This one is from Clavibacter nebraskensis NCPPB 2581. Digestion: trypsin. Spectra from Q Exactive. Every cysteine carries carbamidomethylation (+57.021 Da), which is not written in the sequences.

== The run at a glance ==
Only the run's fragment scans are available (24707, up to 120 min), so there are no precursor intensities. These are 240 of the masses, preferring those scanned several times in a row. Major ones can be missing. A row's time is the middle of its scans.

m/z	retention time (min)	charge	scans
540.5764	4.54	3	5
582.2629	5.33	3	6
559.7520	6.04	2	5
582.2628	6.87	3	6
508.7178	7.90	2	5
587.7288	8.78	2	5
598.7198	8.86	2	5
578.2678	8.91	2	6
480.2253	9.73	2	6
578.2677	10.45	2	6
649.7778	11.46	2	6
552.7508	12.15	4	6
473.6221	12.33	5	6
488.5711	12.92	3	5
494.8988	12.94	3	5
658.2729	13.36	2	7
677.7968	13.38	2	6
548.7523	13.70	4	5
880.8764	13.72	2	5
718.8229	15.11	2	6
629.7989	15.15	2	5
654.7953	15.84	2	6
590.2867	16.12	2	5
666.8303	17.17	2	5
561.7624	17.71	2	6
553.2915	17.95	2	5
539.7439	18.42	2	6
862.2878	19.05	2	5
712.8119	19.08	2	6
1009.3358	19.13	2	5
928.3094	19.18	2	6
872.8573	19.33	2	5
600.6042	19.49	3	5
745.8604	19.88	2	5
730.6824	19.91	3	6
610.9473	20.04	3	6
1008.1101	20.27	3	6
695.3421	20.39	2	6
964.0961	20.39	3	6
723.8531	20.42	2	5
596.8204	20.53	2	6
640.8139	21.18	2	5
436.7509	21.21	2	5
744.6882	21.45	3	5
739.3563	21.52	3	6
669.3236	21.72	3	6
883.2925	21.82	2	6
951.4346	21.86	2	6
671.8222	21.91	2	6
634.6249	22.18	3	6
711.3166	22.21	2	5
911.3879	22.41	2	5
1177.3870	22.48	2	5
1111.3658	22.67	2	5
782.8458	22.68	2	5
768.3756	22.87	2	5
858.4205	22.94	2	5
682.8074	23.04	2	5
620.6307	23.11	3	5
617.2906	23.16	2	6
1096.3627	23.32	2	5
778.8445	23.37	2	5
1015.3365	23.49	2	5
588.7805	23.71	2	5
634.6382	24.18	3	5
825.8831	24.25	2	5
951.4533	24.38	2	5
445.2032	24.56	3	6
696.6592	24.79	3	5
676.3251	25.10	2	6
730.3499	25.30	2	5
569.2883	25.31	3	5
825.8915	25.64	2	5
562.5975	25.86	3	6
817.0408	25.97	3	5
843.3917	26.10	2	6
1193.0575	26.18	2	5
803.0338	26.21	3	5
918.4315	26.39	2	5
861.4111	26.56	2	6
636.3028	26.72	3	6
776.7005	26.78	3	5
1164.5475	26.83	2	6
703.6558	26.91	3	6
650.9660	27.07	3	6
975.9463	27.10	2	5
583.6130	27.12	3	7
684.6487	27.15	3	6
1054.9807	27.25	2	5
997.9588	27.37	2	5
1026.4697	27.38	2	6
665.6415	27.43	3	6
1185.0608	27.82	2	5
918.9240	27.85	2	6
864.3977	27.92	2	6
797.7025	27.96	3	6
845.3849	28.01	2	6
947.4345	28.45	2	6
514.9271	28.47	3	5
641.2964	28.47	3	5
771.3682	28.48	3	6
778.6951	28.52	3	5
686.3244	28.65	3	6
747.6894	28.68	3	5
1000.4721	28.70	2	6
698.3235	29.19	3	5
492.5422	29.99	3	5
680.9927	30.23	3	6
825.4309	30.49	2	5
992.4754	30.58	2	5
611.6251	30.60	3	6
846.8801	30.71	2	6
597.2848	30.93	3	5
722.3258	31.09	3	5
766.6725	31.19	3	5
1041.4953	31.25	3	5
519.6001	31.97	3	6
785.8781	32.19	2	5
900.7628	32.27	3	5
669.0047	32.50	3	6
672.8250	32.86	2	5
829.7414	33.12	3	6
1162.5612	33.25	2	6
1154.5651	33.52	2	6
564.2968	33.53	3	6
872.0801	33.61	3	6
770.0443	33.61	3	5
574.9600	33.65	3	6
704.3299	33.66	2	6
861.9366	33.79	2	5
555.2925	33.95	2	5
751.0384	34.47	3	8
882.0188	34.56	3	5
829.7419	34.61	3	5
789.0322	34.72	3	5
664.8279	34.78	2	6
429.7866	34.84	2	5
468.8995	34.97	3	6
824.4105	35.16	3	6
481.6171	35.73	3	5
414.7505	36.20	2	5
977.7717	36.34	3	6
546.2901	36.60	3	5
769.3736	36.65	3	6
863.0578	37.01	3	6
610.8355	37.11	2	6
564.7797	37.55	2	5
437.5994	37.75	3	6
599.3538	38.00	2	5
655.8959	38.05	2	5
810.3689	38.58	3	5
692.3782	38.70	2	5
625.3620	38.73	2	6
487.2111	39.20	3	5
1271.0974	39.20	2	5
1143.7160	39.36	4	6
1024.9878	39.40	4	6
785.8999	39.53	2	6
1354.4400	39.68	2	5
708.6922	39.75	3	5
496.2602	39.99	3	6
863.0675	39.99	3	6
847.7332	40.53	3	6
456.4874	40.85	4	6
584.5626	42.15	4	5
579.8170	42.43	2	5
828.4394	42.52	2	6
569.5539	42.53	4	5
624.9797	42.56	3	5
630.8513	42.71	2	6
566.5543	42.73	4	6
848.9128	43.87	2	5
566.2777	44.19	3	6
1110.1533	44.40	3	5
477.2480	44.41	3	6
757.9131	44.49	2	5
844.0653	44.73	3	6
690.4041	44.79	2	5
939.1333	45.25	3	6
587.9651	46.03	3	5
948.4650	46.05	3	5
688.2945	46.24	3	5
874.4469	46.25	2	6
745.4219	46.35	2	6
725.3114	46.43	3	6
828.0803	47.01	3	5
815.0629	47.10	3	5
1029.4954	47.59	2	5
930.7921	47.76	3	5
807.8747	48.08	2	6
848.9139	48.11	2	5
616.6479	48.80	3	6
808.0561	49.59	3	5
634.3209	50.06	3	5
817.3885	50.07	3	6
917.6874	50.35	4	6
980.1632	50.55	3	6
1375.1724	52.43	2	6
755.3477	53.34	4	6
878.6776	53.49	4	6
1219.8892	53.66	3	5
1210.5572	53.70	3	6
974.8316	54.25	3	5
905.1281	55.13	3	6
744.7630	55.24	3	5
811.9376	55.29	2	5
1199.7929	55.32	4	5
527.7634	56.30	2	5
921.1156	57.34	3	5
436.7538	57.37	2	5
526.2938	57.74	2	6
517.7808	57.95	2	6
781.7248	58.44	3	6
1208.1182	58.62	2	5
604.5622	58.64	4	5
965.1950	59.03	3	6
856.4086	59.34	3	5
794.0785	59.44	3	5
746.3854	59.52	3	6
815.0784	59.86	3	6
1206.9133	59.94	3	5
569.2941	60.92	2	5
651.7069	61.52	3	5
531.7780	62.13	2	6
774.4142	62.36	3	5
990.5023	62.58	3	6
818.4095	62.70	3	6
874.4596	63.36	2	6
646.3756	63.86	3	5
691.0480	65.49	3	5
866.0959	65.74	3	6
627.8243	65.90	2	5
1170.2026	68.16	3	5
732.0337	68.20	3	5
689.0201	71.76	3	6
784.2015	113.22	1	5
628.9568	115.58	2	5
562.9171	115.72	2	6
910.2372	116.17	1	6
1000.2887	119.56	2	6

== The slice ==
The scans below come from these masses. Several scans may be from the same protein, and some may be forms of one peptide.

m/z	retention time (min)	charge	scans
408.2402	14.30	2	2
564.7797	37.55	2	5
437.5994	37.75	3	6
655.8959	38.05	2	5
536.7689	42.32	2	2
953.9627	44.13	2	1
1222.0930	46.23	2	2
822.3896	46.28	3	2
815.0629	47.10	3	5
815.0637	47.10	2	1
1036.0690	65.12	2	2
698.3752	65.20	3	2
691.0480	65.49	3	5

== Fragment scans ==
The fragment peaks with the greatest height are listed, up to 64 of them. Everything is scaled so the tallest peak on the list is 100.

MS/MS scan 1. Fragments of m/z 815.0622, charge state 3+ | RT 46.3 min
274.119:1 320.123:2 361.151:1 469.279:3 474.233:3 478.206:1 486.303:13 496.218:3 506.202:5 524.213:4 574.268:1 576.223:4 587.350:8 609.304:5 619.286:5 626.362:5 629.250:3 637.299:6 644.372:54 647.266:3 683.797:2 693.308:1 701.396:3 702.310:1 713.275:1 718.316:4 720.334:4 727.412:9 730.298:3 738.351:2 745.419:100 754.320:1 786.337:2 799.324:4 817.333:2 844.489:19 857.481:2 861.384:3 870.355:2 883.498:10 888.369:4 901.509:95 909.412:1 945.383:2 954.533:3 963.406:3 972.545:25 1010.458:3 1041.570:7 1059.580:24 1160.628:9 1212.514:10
Annotation: 486.303 is y4; 587.350 is y5; 644.372 is y6; 745.419 is y7; 844.489 is y8; 901.509 is y9; 972.545 is y10; 1059.580 is y11; 1160.628 is y12; 524.213 is b4; 637.299 is b5; 738.351 is b6; 909.412 is b8; 1010.458 is b9; 1212.514 is b11; 469.279 is y4-NH3; 626.362 is y6-H2O; 727.412 is y7-H2O; 883.498 is y9-H2O; 954.533 is y10-H2O; 1041.570 is y11-H2O; 320.123 is b3-H2O; 506.202 is b4-H2O; 619.286 is b5-H2O; 720.334 is b6-H2O; 496.218 is a4; 609.304 is a5; 274.119 is internal SW; 361.151 is internal SSW; 474.233 is internal SSWI
What it could be: {"YSSWITGNTSDATSAGVTGTPTLR": "99%"}
From: Thioredoxin-like fold domain-containing protein (CMN_00570, A0AAI8ZGI9)

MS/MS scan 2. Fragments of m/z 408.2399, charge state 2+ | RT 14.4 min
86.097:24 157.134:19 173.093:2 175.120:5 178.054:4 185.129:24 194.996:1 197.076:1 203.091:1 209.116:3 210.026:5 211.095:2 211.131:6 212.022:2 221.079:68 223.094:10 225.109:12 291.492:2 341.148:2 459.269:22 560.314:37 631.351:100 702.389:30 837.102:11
Annotation: 175.120 is y1; 459.269 is y4; 560.314 is y5; 631.351 is y6; 702.389 is y7; 185.129 is b2; 157.134 is a2; 173.093 is internal AT; 86.097 is imm L/I
What it could be: {"IAATGQVR": "90%"}
From: Thioredoxin-like fold domain-containing protein (CMN_00570, A0AAI8ZGI9)

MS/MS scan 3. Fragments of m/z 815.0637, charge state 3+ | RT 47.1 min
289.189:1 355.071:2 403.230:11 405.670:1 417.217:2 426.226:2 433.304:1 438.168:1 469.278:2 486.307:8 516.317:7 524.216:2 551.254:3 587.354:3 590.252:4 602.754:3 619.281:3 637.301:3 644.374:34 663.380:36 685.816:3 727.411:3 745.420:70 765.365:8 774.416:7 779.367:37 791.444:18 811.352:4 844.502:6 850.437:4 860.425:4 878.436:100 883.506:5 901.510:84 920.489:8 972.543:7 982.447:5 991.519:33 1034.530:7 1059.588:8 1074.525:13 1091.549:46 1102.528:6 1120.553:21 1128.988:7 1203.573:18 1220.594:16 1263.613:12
Same precursor as scan 1. Shared peaks include scan 1's y4, y5, y6, y7, y8, y9, y10 and y11.
Annotation: 486.307 is y4; 587.354 is y5; 644.374 is y6; 745.420 is y7; 844.502 is y8; 901.510 is y9; 972.543 is y10; 1059.588 is y11; 524.216 is b4; 637.301 is b5; 469.278 is y4-NH3; 727.411 is y7-H2O; 883.506 is y9-H2O; 619.281 is b5-H2O
What it could be: {"YSSWITGNTSDATSAGVTGTPTLR": "90%"}
From: Thioredoxin-like fold domain-containing protein (CMN_00570, A0AAI8ZGI9)

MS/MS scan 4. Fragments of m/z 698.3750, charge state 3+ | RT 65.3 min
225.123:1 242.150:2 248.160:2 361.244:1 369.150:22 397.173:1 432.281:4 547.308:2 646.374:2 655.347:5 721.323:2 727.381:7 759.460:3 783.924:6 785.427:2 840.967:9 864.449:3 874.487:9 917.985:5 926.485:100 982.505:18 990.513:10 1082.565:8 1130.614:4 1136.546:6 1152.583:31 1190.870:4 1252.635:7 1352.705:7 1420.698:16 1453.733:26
Annotation: none
What it could be: unassigned

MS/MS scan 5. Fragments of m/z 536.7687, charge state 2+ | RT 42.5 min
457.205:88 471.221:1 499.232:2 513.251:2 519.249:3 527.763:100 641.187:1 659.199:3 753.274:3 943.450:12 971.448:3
Annotation: none
What it could be: none found

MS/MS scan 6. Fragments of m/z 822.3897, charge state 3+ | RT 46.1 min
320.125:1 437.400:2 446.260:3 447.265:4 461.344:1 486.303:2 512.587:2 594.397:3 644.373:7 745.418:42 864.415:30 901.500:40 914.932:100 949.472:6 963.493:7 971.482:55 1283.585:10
Annotation: 486.303 is y4; 644.373 is y6; 745.418 is y7; 901.500 is y9; 864.415 is y18²⁺; 914.932 is y19²⁺; 971.482 is y20²⁺; 320.125 is b3-H2O
What it could be: {"YSSWITGNTSDATSAGVTGTPTLR + a sodium ion in place of a proton (+21.982 Da) (site open)": "40%", "none of these": "60%"}
From: Thioredoxin-like fold domain-containing protein (CMN_00570, A0AAI8ZGI9), if the peptide is right

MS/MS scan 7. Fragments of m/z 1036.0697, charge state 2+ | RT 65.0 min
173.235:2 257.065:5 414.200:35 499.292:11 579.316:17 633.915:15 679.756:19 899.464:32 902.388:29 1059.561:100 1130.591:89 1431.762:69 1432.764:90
Annotation: 1059.561 is y10; 1130.591 is y11; 1431.762 is y14; 414.200 is b4; 1432.764 is y14 isotope
What it could be: {"IQGDIITTVAGQDLVDALTK": "60%", "none of these": "40%"}
From: Thioredoxin-like fold domain-containing protein (CMN_00570, A0AAI8ZGI9), if the peptide is right

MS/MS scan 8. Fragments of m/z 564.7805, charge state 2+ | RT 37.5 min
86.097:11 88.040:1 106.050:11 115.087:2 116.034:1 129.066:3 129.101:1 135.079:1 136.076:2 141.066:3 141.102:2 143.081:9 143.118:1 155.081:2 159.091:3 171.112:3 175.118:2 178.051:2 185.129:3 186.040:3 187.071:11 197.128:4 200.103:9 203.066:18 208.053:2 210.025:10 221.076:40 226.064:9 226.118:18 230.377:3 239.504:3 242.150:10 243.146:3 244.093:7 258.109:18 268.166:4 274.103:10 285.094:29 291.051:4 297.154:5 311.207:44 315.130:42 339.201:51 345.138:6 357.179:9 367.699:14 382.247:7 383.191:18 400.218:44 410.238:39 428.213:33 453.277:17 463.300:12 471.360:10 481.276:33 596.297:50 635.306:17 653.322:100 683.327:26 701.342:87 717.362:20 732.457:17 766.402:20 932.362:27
Annotation: 106.050 is y1; 221.076 is y2; 701.342 is y8; 129.066 is b2; 200.103 is b3; 315.130 is b4; 428.213 is b5; 596.297 is b7; 653.322 is b8; 766.402 is b9; 88.040 is y1-H2O; 203.066 is y2-H2O; 274.103 is y3-H2O; 345.138 is y4-H2O; 683.327 is y8-H2O; 635.306 is b8-H2O; 400.218 is a5; 115.087 is internal AA-CO; 143.081 is internal AA; 143.118 is internal GI-CO; 171.112 is internal GI; 185.129 is internal IA; 187.071 is internal AD; 226.118 is internal PAG; 242.150 is internal AGI; 244.093 is internal GAD; 258.109 is internal AAD; 339.201 is internal LPAG; 410.238 is internal PAGIA; 481.276 is internal PAGIAA; 86.097 is imm L/I
What it could be: {"AGADLPAGIAADS": "99%"}
From: Thioredoxin-like fold domain-containing protein (CMN_00570, A0AAI8ZGI9)

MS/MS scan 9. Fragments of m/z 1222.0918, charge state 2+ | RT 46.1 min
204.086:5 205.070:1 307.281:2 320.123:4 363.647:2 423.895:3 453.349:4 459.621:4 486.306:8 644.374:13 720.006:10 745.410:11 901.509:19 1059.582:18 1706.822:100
Same neutral mass as scan 3, at another charge. The peaks in common include that scan's y4, y6, y7, y9 and y11.
Annotation: 486.306 is y4; 644.374 is y6; 745.410 is y7; 901.509 is y9; 1059.582 is y11; 320.123 is b3-H2O
What it could be: {"YSSWITGNTSDATSAGVTGTPTLR": "60%", "none of these": "40%"}
From: Thioredoxin-like fold domain-containing protein (CMN_00570, A0AAI8ZGI9), if the peptide is right

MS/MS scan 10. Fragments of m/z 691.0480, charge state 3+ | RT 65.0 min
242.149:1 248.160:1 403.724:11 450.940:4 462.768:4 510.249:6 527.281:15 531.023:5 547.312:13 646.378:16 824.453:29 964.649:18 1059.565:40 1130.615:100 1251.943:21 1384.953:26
Annotation: 248.160 is y2; 547.312 is y5; 646.378 is y6; 1059.565 is y10; 242.149 is b2; 527.281 is b5; 510.249 is b5-NH3; 824.453 is b8-H2O
What it could be: {"IQGDIITTVAGQDLVDALTK": "90%"}
From: Thioredoxin-like fold domain-containing protein (CMN_00570, A0AAI8ZGI9)

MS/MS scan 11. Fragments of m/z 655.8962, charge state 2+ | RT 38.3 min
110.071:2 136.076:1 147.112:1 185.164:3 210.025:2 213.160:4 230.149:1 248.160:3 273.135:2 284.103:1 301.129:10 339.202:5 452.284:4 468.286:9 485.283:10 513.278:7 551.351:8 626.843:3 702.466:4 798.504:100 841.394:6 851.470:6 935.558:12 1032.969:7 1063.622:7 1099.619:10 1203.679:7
Annotation: 147.112 is y1; 248.160 is y2; 798.504 is y7; 935.558 is y8; 468.286 is y8²⁺; 213.160 is b2; 513.278 is b4; 851.470 is b7; 1063.622 is b9; 230.149 is y2-H2O; 185.164 is a2; 485.283 is a4; 273.135 is internal YH-CO; 301.129 is internal YH; 339.202 is internal PIQ; 452.284 is internal PIQI; 551.351 is internal PIQIV; 110.071 is imm H; 136.076 is imm Y
What it could be: {"IVYHPIQIVTK": "99%"}
From: Thioredoxin-like fold domain-containing protein (CMN_00570, A0AAI8ZGI9)

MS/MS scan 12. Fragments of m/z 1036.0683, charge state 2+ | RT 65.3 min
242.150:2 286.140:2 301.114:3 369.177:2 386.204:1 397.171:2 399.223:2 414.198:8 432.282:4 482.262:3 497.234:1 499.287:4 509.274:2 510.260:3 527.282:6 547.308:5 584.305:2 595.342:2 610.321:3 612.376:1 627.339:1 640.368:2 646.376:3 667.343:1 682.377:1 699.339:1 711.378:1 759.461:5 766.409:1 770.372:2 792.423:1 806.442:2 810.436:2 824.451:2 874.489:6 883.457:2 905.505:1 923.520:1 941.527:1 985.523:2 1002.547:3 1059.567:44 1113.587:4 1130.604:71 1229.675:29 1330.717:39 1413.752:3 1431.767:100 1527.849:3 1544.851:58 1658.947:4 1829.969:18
Same neutral mass as scan 10, in a different charge state and at about the same time. Shared peaks include that scan's b2, b5, y5, y6 and y10.
Annotation: 432.282 is y4; 547.308 is y5; 646.376 is y6; 759.461 is y7; 874.489 is y8; 1002.547 is y9; 1059.567 is y10; 1130.604 is y11; 1229.675 is y12; 1330.717 is y13; 1431.767 is y14; 1544.851 is y15; 1829.969 is y18; 242.150 is b2; 414.198 is b4; 527.282 is b5; 640.368 is b6; 941.527 is b9; 985.523 is y9-NH3; 1113.587 is y11-NH3; 1413.752 is y14-H2O; 397.171 is b4-NH3; 509.274 is b5-H2O; 510.260 is b5-NH3; 824.451 is b8-H2O; 923.520 is b9-H2O; 386.204 is a4; 499.287 is a5; 286.140 is internal GDI; 301.114 is internal QGD; 399.223 is internal GDII
What it could be: {"IQGDIITTVAGQDLVDALTK": "99%"}
From: Thioredoxin-like fold domain-containing protein (CMN_00570, A0AAI8ZGI9)

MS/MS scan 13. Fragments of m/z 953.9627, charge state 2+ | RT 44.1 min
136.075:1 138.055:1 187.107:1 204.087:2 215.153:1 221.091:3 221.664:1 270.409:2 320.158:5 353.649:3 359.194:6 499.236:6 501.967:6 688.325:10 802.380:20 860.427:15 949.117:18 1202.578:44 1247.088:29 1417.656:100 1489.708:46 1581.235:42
Annotation: 359.194 is y3; 688.325 is y6; 1202.578 is y11; 1417.656 is y14; 221.091 is b2; 320.158 is b3; 136.075 is imm Y
What it could be: {"YGVVAGSAAACVLAEEPDK": "90%"}
From: Thioredoxin-like fold domain-containing protein (CMN_00570, A0AAI8ZGI9)

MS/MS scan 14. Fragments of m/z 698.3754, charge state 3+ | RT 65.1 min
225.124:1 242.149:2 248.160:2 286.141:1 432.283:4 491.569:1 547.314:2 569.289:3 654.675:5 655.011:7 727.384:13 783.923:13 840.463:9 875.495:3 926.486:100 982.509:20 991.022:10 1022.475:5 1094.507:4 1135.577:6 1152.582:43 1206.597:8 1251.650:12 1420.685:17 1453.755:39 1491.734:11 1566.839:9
Annotation: 248.160 is y2; 432.283 is y4; 569.289 is y5; 1152.582 is y11; 1251.650 is y12; 1453.755 is y14; 727.384 is y14²⁺; 1566.839 is y15; 783.923 is y15²⁺; 840.463 is y16²⁺; 926.486 is y18²⁺; 242.149 is b2; 1135.577 is y11-NH3; 225.124 is b2-NH3; 286.141 is internal GDI
What it could be: {"IQGDIITTVAGQDLVDALTK, carrying a sodium ion in place of a proton (+21.982 Da) at an undetermined site": "40%", "none of these": "60%"}
From: Thioredoxin-like fold domain-containing protein (CMN_00570, A0AAI8ZGI9), if the peptide is right

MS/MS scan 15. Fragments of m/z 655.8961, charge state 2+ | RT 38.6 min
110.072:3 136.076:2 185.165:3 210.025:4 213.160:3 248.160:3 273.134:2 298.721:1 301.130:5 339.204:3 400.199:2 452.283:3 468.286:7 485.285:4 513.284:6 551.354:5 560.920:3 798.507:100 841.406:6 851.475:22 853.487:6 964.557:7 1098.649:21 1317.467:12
Same precursor as scan 11 and at about the same time. Shared peaks include scan 11's b2, b4, b7, y2, y7 and y8²⁺.
Annotation: 248.160 is y2; 798.507 is y7; 468.286 is y8²⁺; 1098.649 is y9; 213.160 is b2; 513.284 is b4; 851.475 is b7; 964.557 is b8; 185.165 is a2; 485.285 is a4; 273.134 is internal YH-CO; 301.130 is internal YH; 339.204 is internal PIQ; 400.199 is internal VYH; 452.283 is internal PIQI; 551.354 is internal PIQIV; 110.072 is imm H; 136.076 is imm Y
What it could be: {"IVYHPIQIVTK": "99%"}
From: Thioredoxin-like fold domain-containing protein (CMN_00570, A0AAI8ZGI9)

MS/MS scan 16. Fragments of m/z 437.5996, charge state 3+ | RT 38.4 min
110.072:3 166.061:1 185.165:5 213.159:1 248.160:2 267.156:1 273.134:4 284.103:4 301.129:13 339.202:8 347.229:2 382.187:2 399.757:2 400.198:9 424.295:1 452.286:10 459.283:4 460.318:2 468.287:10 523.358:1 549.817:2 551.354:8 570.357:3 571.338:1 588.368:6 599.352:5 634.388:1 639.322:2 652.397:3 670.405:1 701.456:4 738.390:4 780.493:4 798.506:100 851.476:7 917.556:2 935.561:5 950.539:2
The same neutral mass as scan 15, in a different charge state and at about the same time. Shared peaks include scan 15's b2, b7, y2, y7 and y8²⁺.
Annotation: 248.160 is y2; 347.229 is y3; 588.368 is y5; 701.456 is y6; 798.506 is y7; 399.757 is y7²⁺; 935.561 is y8; 468.287 is y8²⁺; 549.817 is y9²⁺; 599.352 is y10²⁺; 213.159 is b2; 851.476 is b7; 570.357 is y5-H2O; 780.493 is y7-H2O; 917.556 is y8-H2O; 459.283 is y8-H2O²⁺; 185.165 is a2; 273.134 is internal YH-CO; 301.129 is internal YH; 339.202 is internal PIQ; 400.198 is internal VYH; 452.286 is internal PIQI; 551.354 is internal PIQIV; 652.397 is internal PIQIVT; 110.072 is imm H
What it could be: {"IVYHPIQIVTK": "99%"}
From: Thioredoxin-like fold domain-containing protein (CMN_00570, A0AAI8ZGI9)

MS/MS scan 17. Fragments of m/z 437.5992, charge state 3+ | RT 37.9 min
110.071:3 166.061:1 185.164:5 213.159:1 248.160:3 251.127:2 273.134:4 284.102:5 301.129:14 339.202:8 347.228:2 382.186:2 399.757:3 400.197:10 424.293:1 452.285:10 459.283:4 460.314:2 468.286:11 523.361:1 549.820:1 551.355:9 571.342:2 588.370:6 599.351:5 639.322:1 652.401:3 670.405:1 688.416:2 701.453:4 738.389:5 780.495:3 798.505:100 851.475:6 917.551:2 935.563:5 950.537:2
Same precursor as scan 16. The peaks in common include scan 16's y5, y6, y7, y7²⁺, y8, y8²⁺, y9²⁺ and y10²⁺.
Annotation: 248.160 is y2; 347.228 is y3; 460.314 is y4; 588.370 is y5; 701.453 is y6; 798.505 is y7; 399.757 is y7²⁺; 935.563 is y8; 468.286 is y8²⁺; 549.820 is y9²⁺; 599.351 is y10²⁺; 213.159 is b2; 851.475 is b7; 571.342 is y5-NH3; 780.495 is y7-H2O; 917.551 is y8-H2O; 459.283 is y8-H2O²⁺; 185.164 is a2; 273.134 is internal YH-CO; 301.129 is internal YH; 339.202 is internal PIQ; 400.197 is internal VYH; 452.285 is internal PIQI; 551.355 is internal PIQIV; 652.401 is internal PIQIVT; 110.071 is imm H
What it could be: {"IVYHPIQIVTK": "99%"}
From: Thioredoxin-like fold domain-containing protein (CMN_00570, A0AAI8ZGI9)

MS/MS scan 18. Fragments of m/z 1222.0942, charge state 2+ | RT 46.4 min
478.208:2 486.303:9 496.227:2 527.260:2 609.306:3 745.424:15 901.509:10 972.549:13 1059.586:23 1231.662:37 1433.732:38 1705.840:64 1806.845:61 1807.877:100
The same neutral mass as scan 3, at another charge. Shared peaks include scan 3's y4, y7, y9, y10 and y11.
Annotation: 486.303 is y4; 745.424 is y7; 901.509 is y9; 972.549 is y10; 1059.586 is y11; 1231.662 is y13; 1433.732 is y15; 1705.840 is y18
What it could be: {"YSSWITGNTSDATSAGVTGTPTLR": "90%"}
From: Thioredoxin-like fold domain-containing protein (CMN_00570, A0AAI8ZGI9)

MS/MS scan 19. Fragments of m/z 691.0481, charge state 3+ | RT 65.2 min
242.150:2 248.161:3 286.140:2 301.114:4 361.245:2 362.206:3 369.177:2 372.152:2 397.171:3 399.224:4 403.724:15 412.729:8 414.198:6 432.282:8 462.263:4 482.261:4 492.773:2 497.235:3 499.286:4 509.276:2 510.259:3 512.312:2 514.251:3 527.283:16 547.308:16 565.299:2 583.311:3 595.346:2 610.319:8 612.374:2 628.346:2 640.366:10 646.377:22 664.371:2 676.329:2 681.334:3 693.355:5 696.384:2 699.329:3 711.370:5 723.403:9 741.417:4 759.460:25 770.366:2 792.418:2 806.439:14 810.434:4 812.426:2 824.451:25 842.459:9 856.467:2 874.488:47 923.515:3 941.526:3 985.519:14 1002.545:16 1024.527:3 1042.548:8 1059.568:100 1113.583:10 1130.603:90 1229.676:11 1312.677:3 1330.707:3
The same precursor as scan 10 and at about the same time. Shared peaks include scan 10's b2, b5, y2, y5, y6 and y10.
Annotation: 248.161 is y2; 361.245 is y3; 432.282 is y4; 547.308 is y5; 646.377 is y6; 759.460 is y7; 874.488 is y8; 1002.545 is y9; 1059.568 is y10; 1130.603 is y11; 1229.676 is y12; 242.150 is b2; 414.198 is b4; 527.283 is b5; 640.366 is b6; 741.417 is b7; 842.459 is b8; 941.526 is b9; 1312.677 is b13; 985.519 is y9-NH3; 492.773 is y9-H2O²⁺; 1042.548 is y10-NH3; 1113.583 is y11-NH3; 397.171 is b4-NH3; 509.276 is b5-H2O; 510.259 is b5-NH3; 723.403 is b7-H2O; 824.451 is b8-H2O; 923.515 is b9-H2O; 499.286 is a5; 612.374 is a6; 286.140 is internal GDI; 301.114 is internal QGD; 372.152 is internal AGQD; 399.224 is internal GDII
What it could be: {"IQGDIITTVAGQDLVDALTK": "99%"}
From: Thioredoxin-like fold domain-containing protein (CMN_00570, A0AAI8ZGI9)

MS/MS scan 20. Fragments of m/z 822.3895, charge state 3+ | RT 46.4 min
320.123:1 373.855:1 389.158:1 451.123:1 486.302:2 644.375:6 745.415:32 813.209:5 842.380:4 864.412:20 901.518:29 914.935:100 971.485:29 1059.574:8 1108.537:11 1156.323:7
Annotation: 486.302 is y4; 644.375 is y6; 745.415 is y7; 901.518 is y9; 1059.574 is y11; 864.412 is y18²⁺; 914.935 is y19²⁺; 971.485 is y20²⁺; 320.123 is b3-H2O
What it could be: {"YSSWITGNTSDATSAGVTGTPTLR, carrying a sodium ion in place of a proton (+21.982 Da) at an undetermined site": "40%", "none of these": "60%"}
From: Thioredoxin-like fold domain-containing protein (CMN_00570, A0AAI8ZGI9), if the peptide is right

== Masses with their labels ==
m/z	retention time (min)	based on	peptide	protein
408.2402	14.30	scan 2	IAATGQVR	Thioredoxin-like fold domain-containing protein (A0AAI8ZGI9)
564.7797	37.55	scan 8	AGADLPAGIAADS	Thioredoxin-like fold domain-containing protein (A0AAI8ZGI9)
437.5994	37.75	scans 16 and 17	IVYHPIQIVTK	Thioredoxin-like fold domain-containing protein (A0AAI8ZGI9)
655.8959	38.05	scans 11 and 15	IVYHPIQIVTK	Thioredoxin-like fold domain-containing protein (A0AAI8ZGI9)
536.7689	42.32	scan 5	unassigned	-
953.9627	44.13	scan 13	YGVVAGSAAACVLAEEPDK	Thioredoxin-like fold domain-containing protein (A0AAI8ZGI9)
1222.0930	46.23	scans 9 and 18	YSSWITGNTSDATSAGVTGTPTLR	Thioredoxin-like fold domain-containing protein (A0AAI8ZGI9)
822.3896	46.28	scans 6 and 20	YSSWITGNTSDATSAGVTGTPTLR with a sodium ion in place of a proton (+21.982 Da) (unlocalised) (only a guess)	Thioredoxin-like fold domain-containing protein (A0AAI8ZGI9), if the peptide is right
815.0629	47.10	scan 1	YSSWITGNTSDATSAGVTGTPTLR	Thioredoxin-like fold domain-containing protein (A0AAI8ZGI9)
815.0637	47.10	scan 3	YSSWITGNTSDATSAGVTGTPTLR	Thioredoxin-like fold domain-containing protein (A0AAI8ZGI9)
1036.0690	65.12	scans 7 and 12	IQGDIITTVAGQDLVDALTK	Thioredoxin-like fold domain-containing protein (A0AAI8ZGI9)
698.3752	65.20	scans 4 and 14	IQGDIITTVAGQDLVDALTK plus a sodium ion in place of a proton (+21.982 Da), site not determined (only a guess)	Thioredoxin-like fold domain-containing protein (A0AAI8ZGI9), if the peptide is right
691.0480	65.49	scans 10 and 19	IQGDIITTVAGQDLVDALTK	Thioredoxin-like fold domain-containing protein (A0AAI8ZGI9)

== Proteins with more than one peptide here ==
- Scans 1, 2, 3, 8, 10, 11, 12, 13, 15, 16, 17, 18 and 19: 6 peptides of Thioredoxin-like fold domain-containing protein (CMN_00570, A0AAI8ZGI9). These scans cover residues 126-163 and 210-266 of its 266 residues. Scans 6, 7, 9, 14 and 20 may belong here too.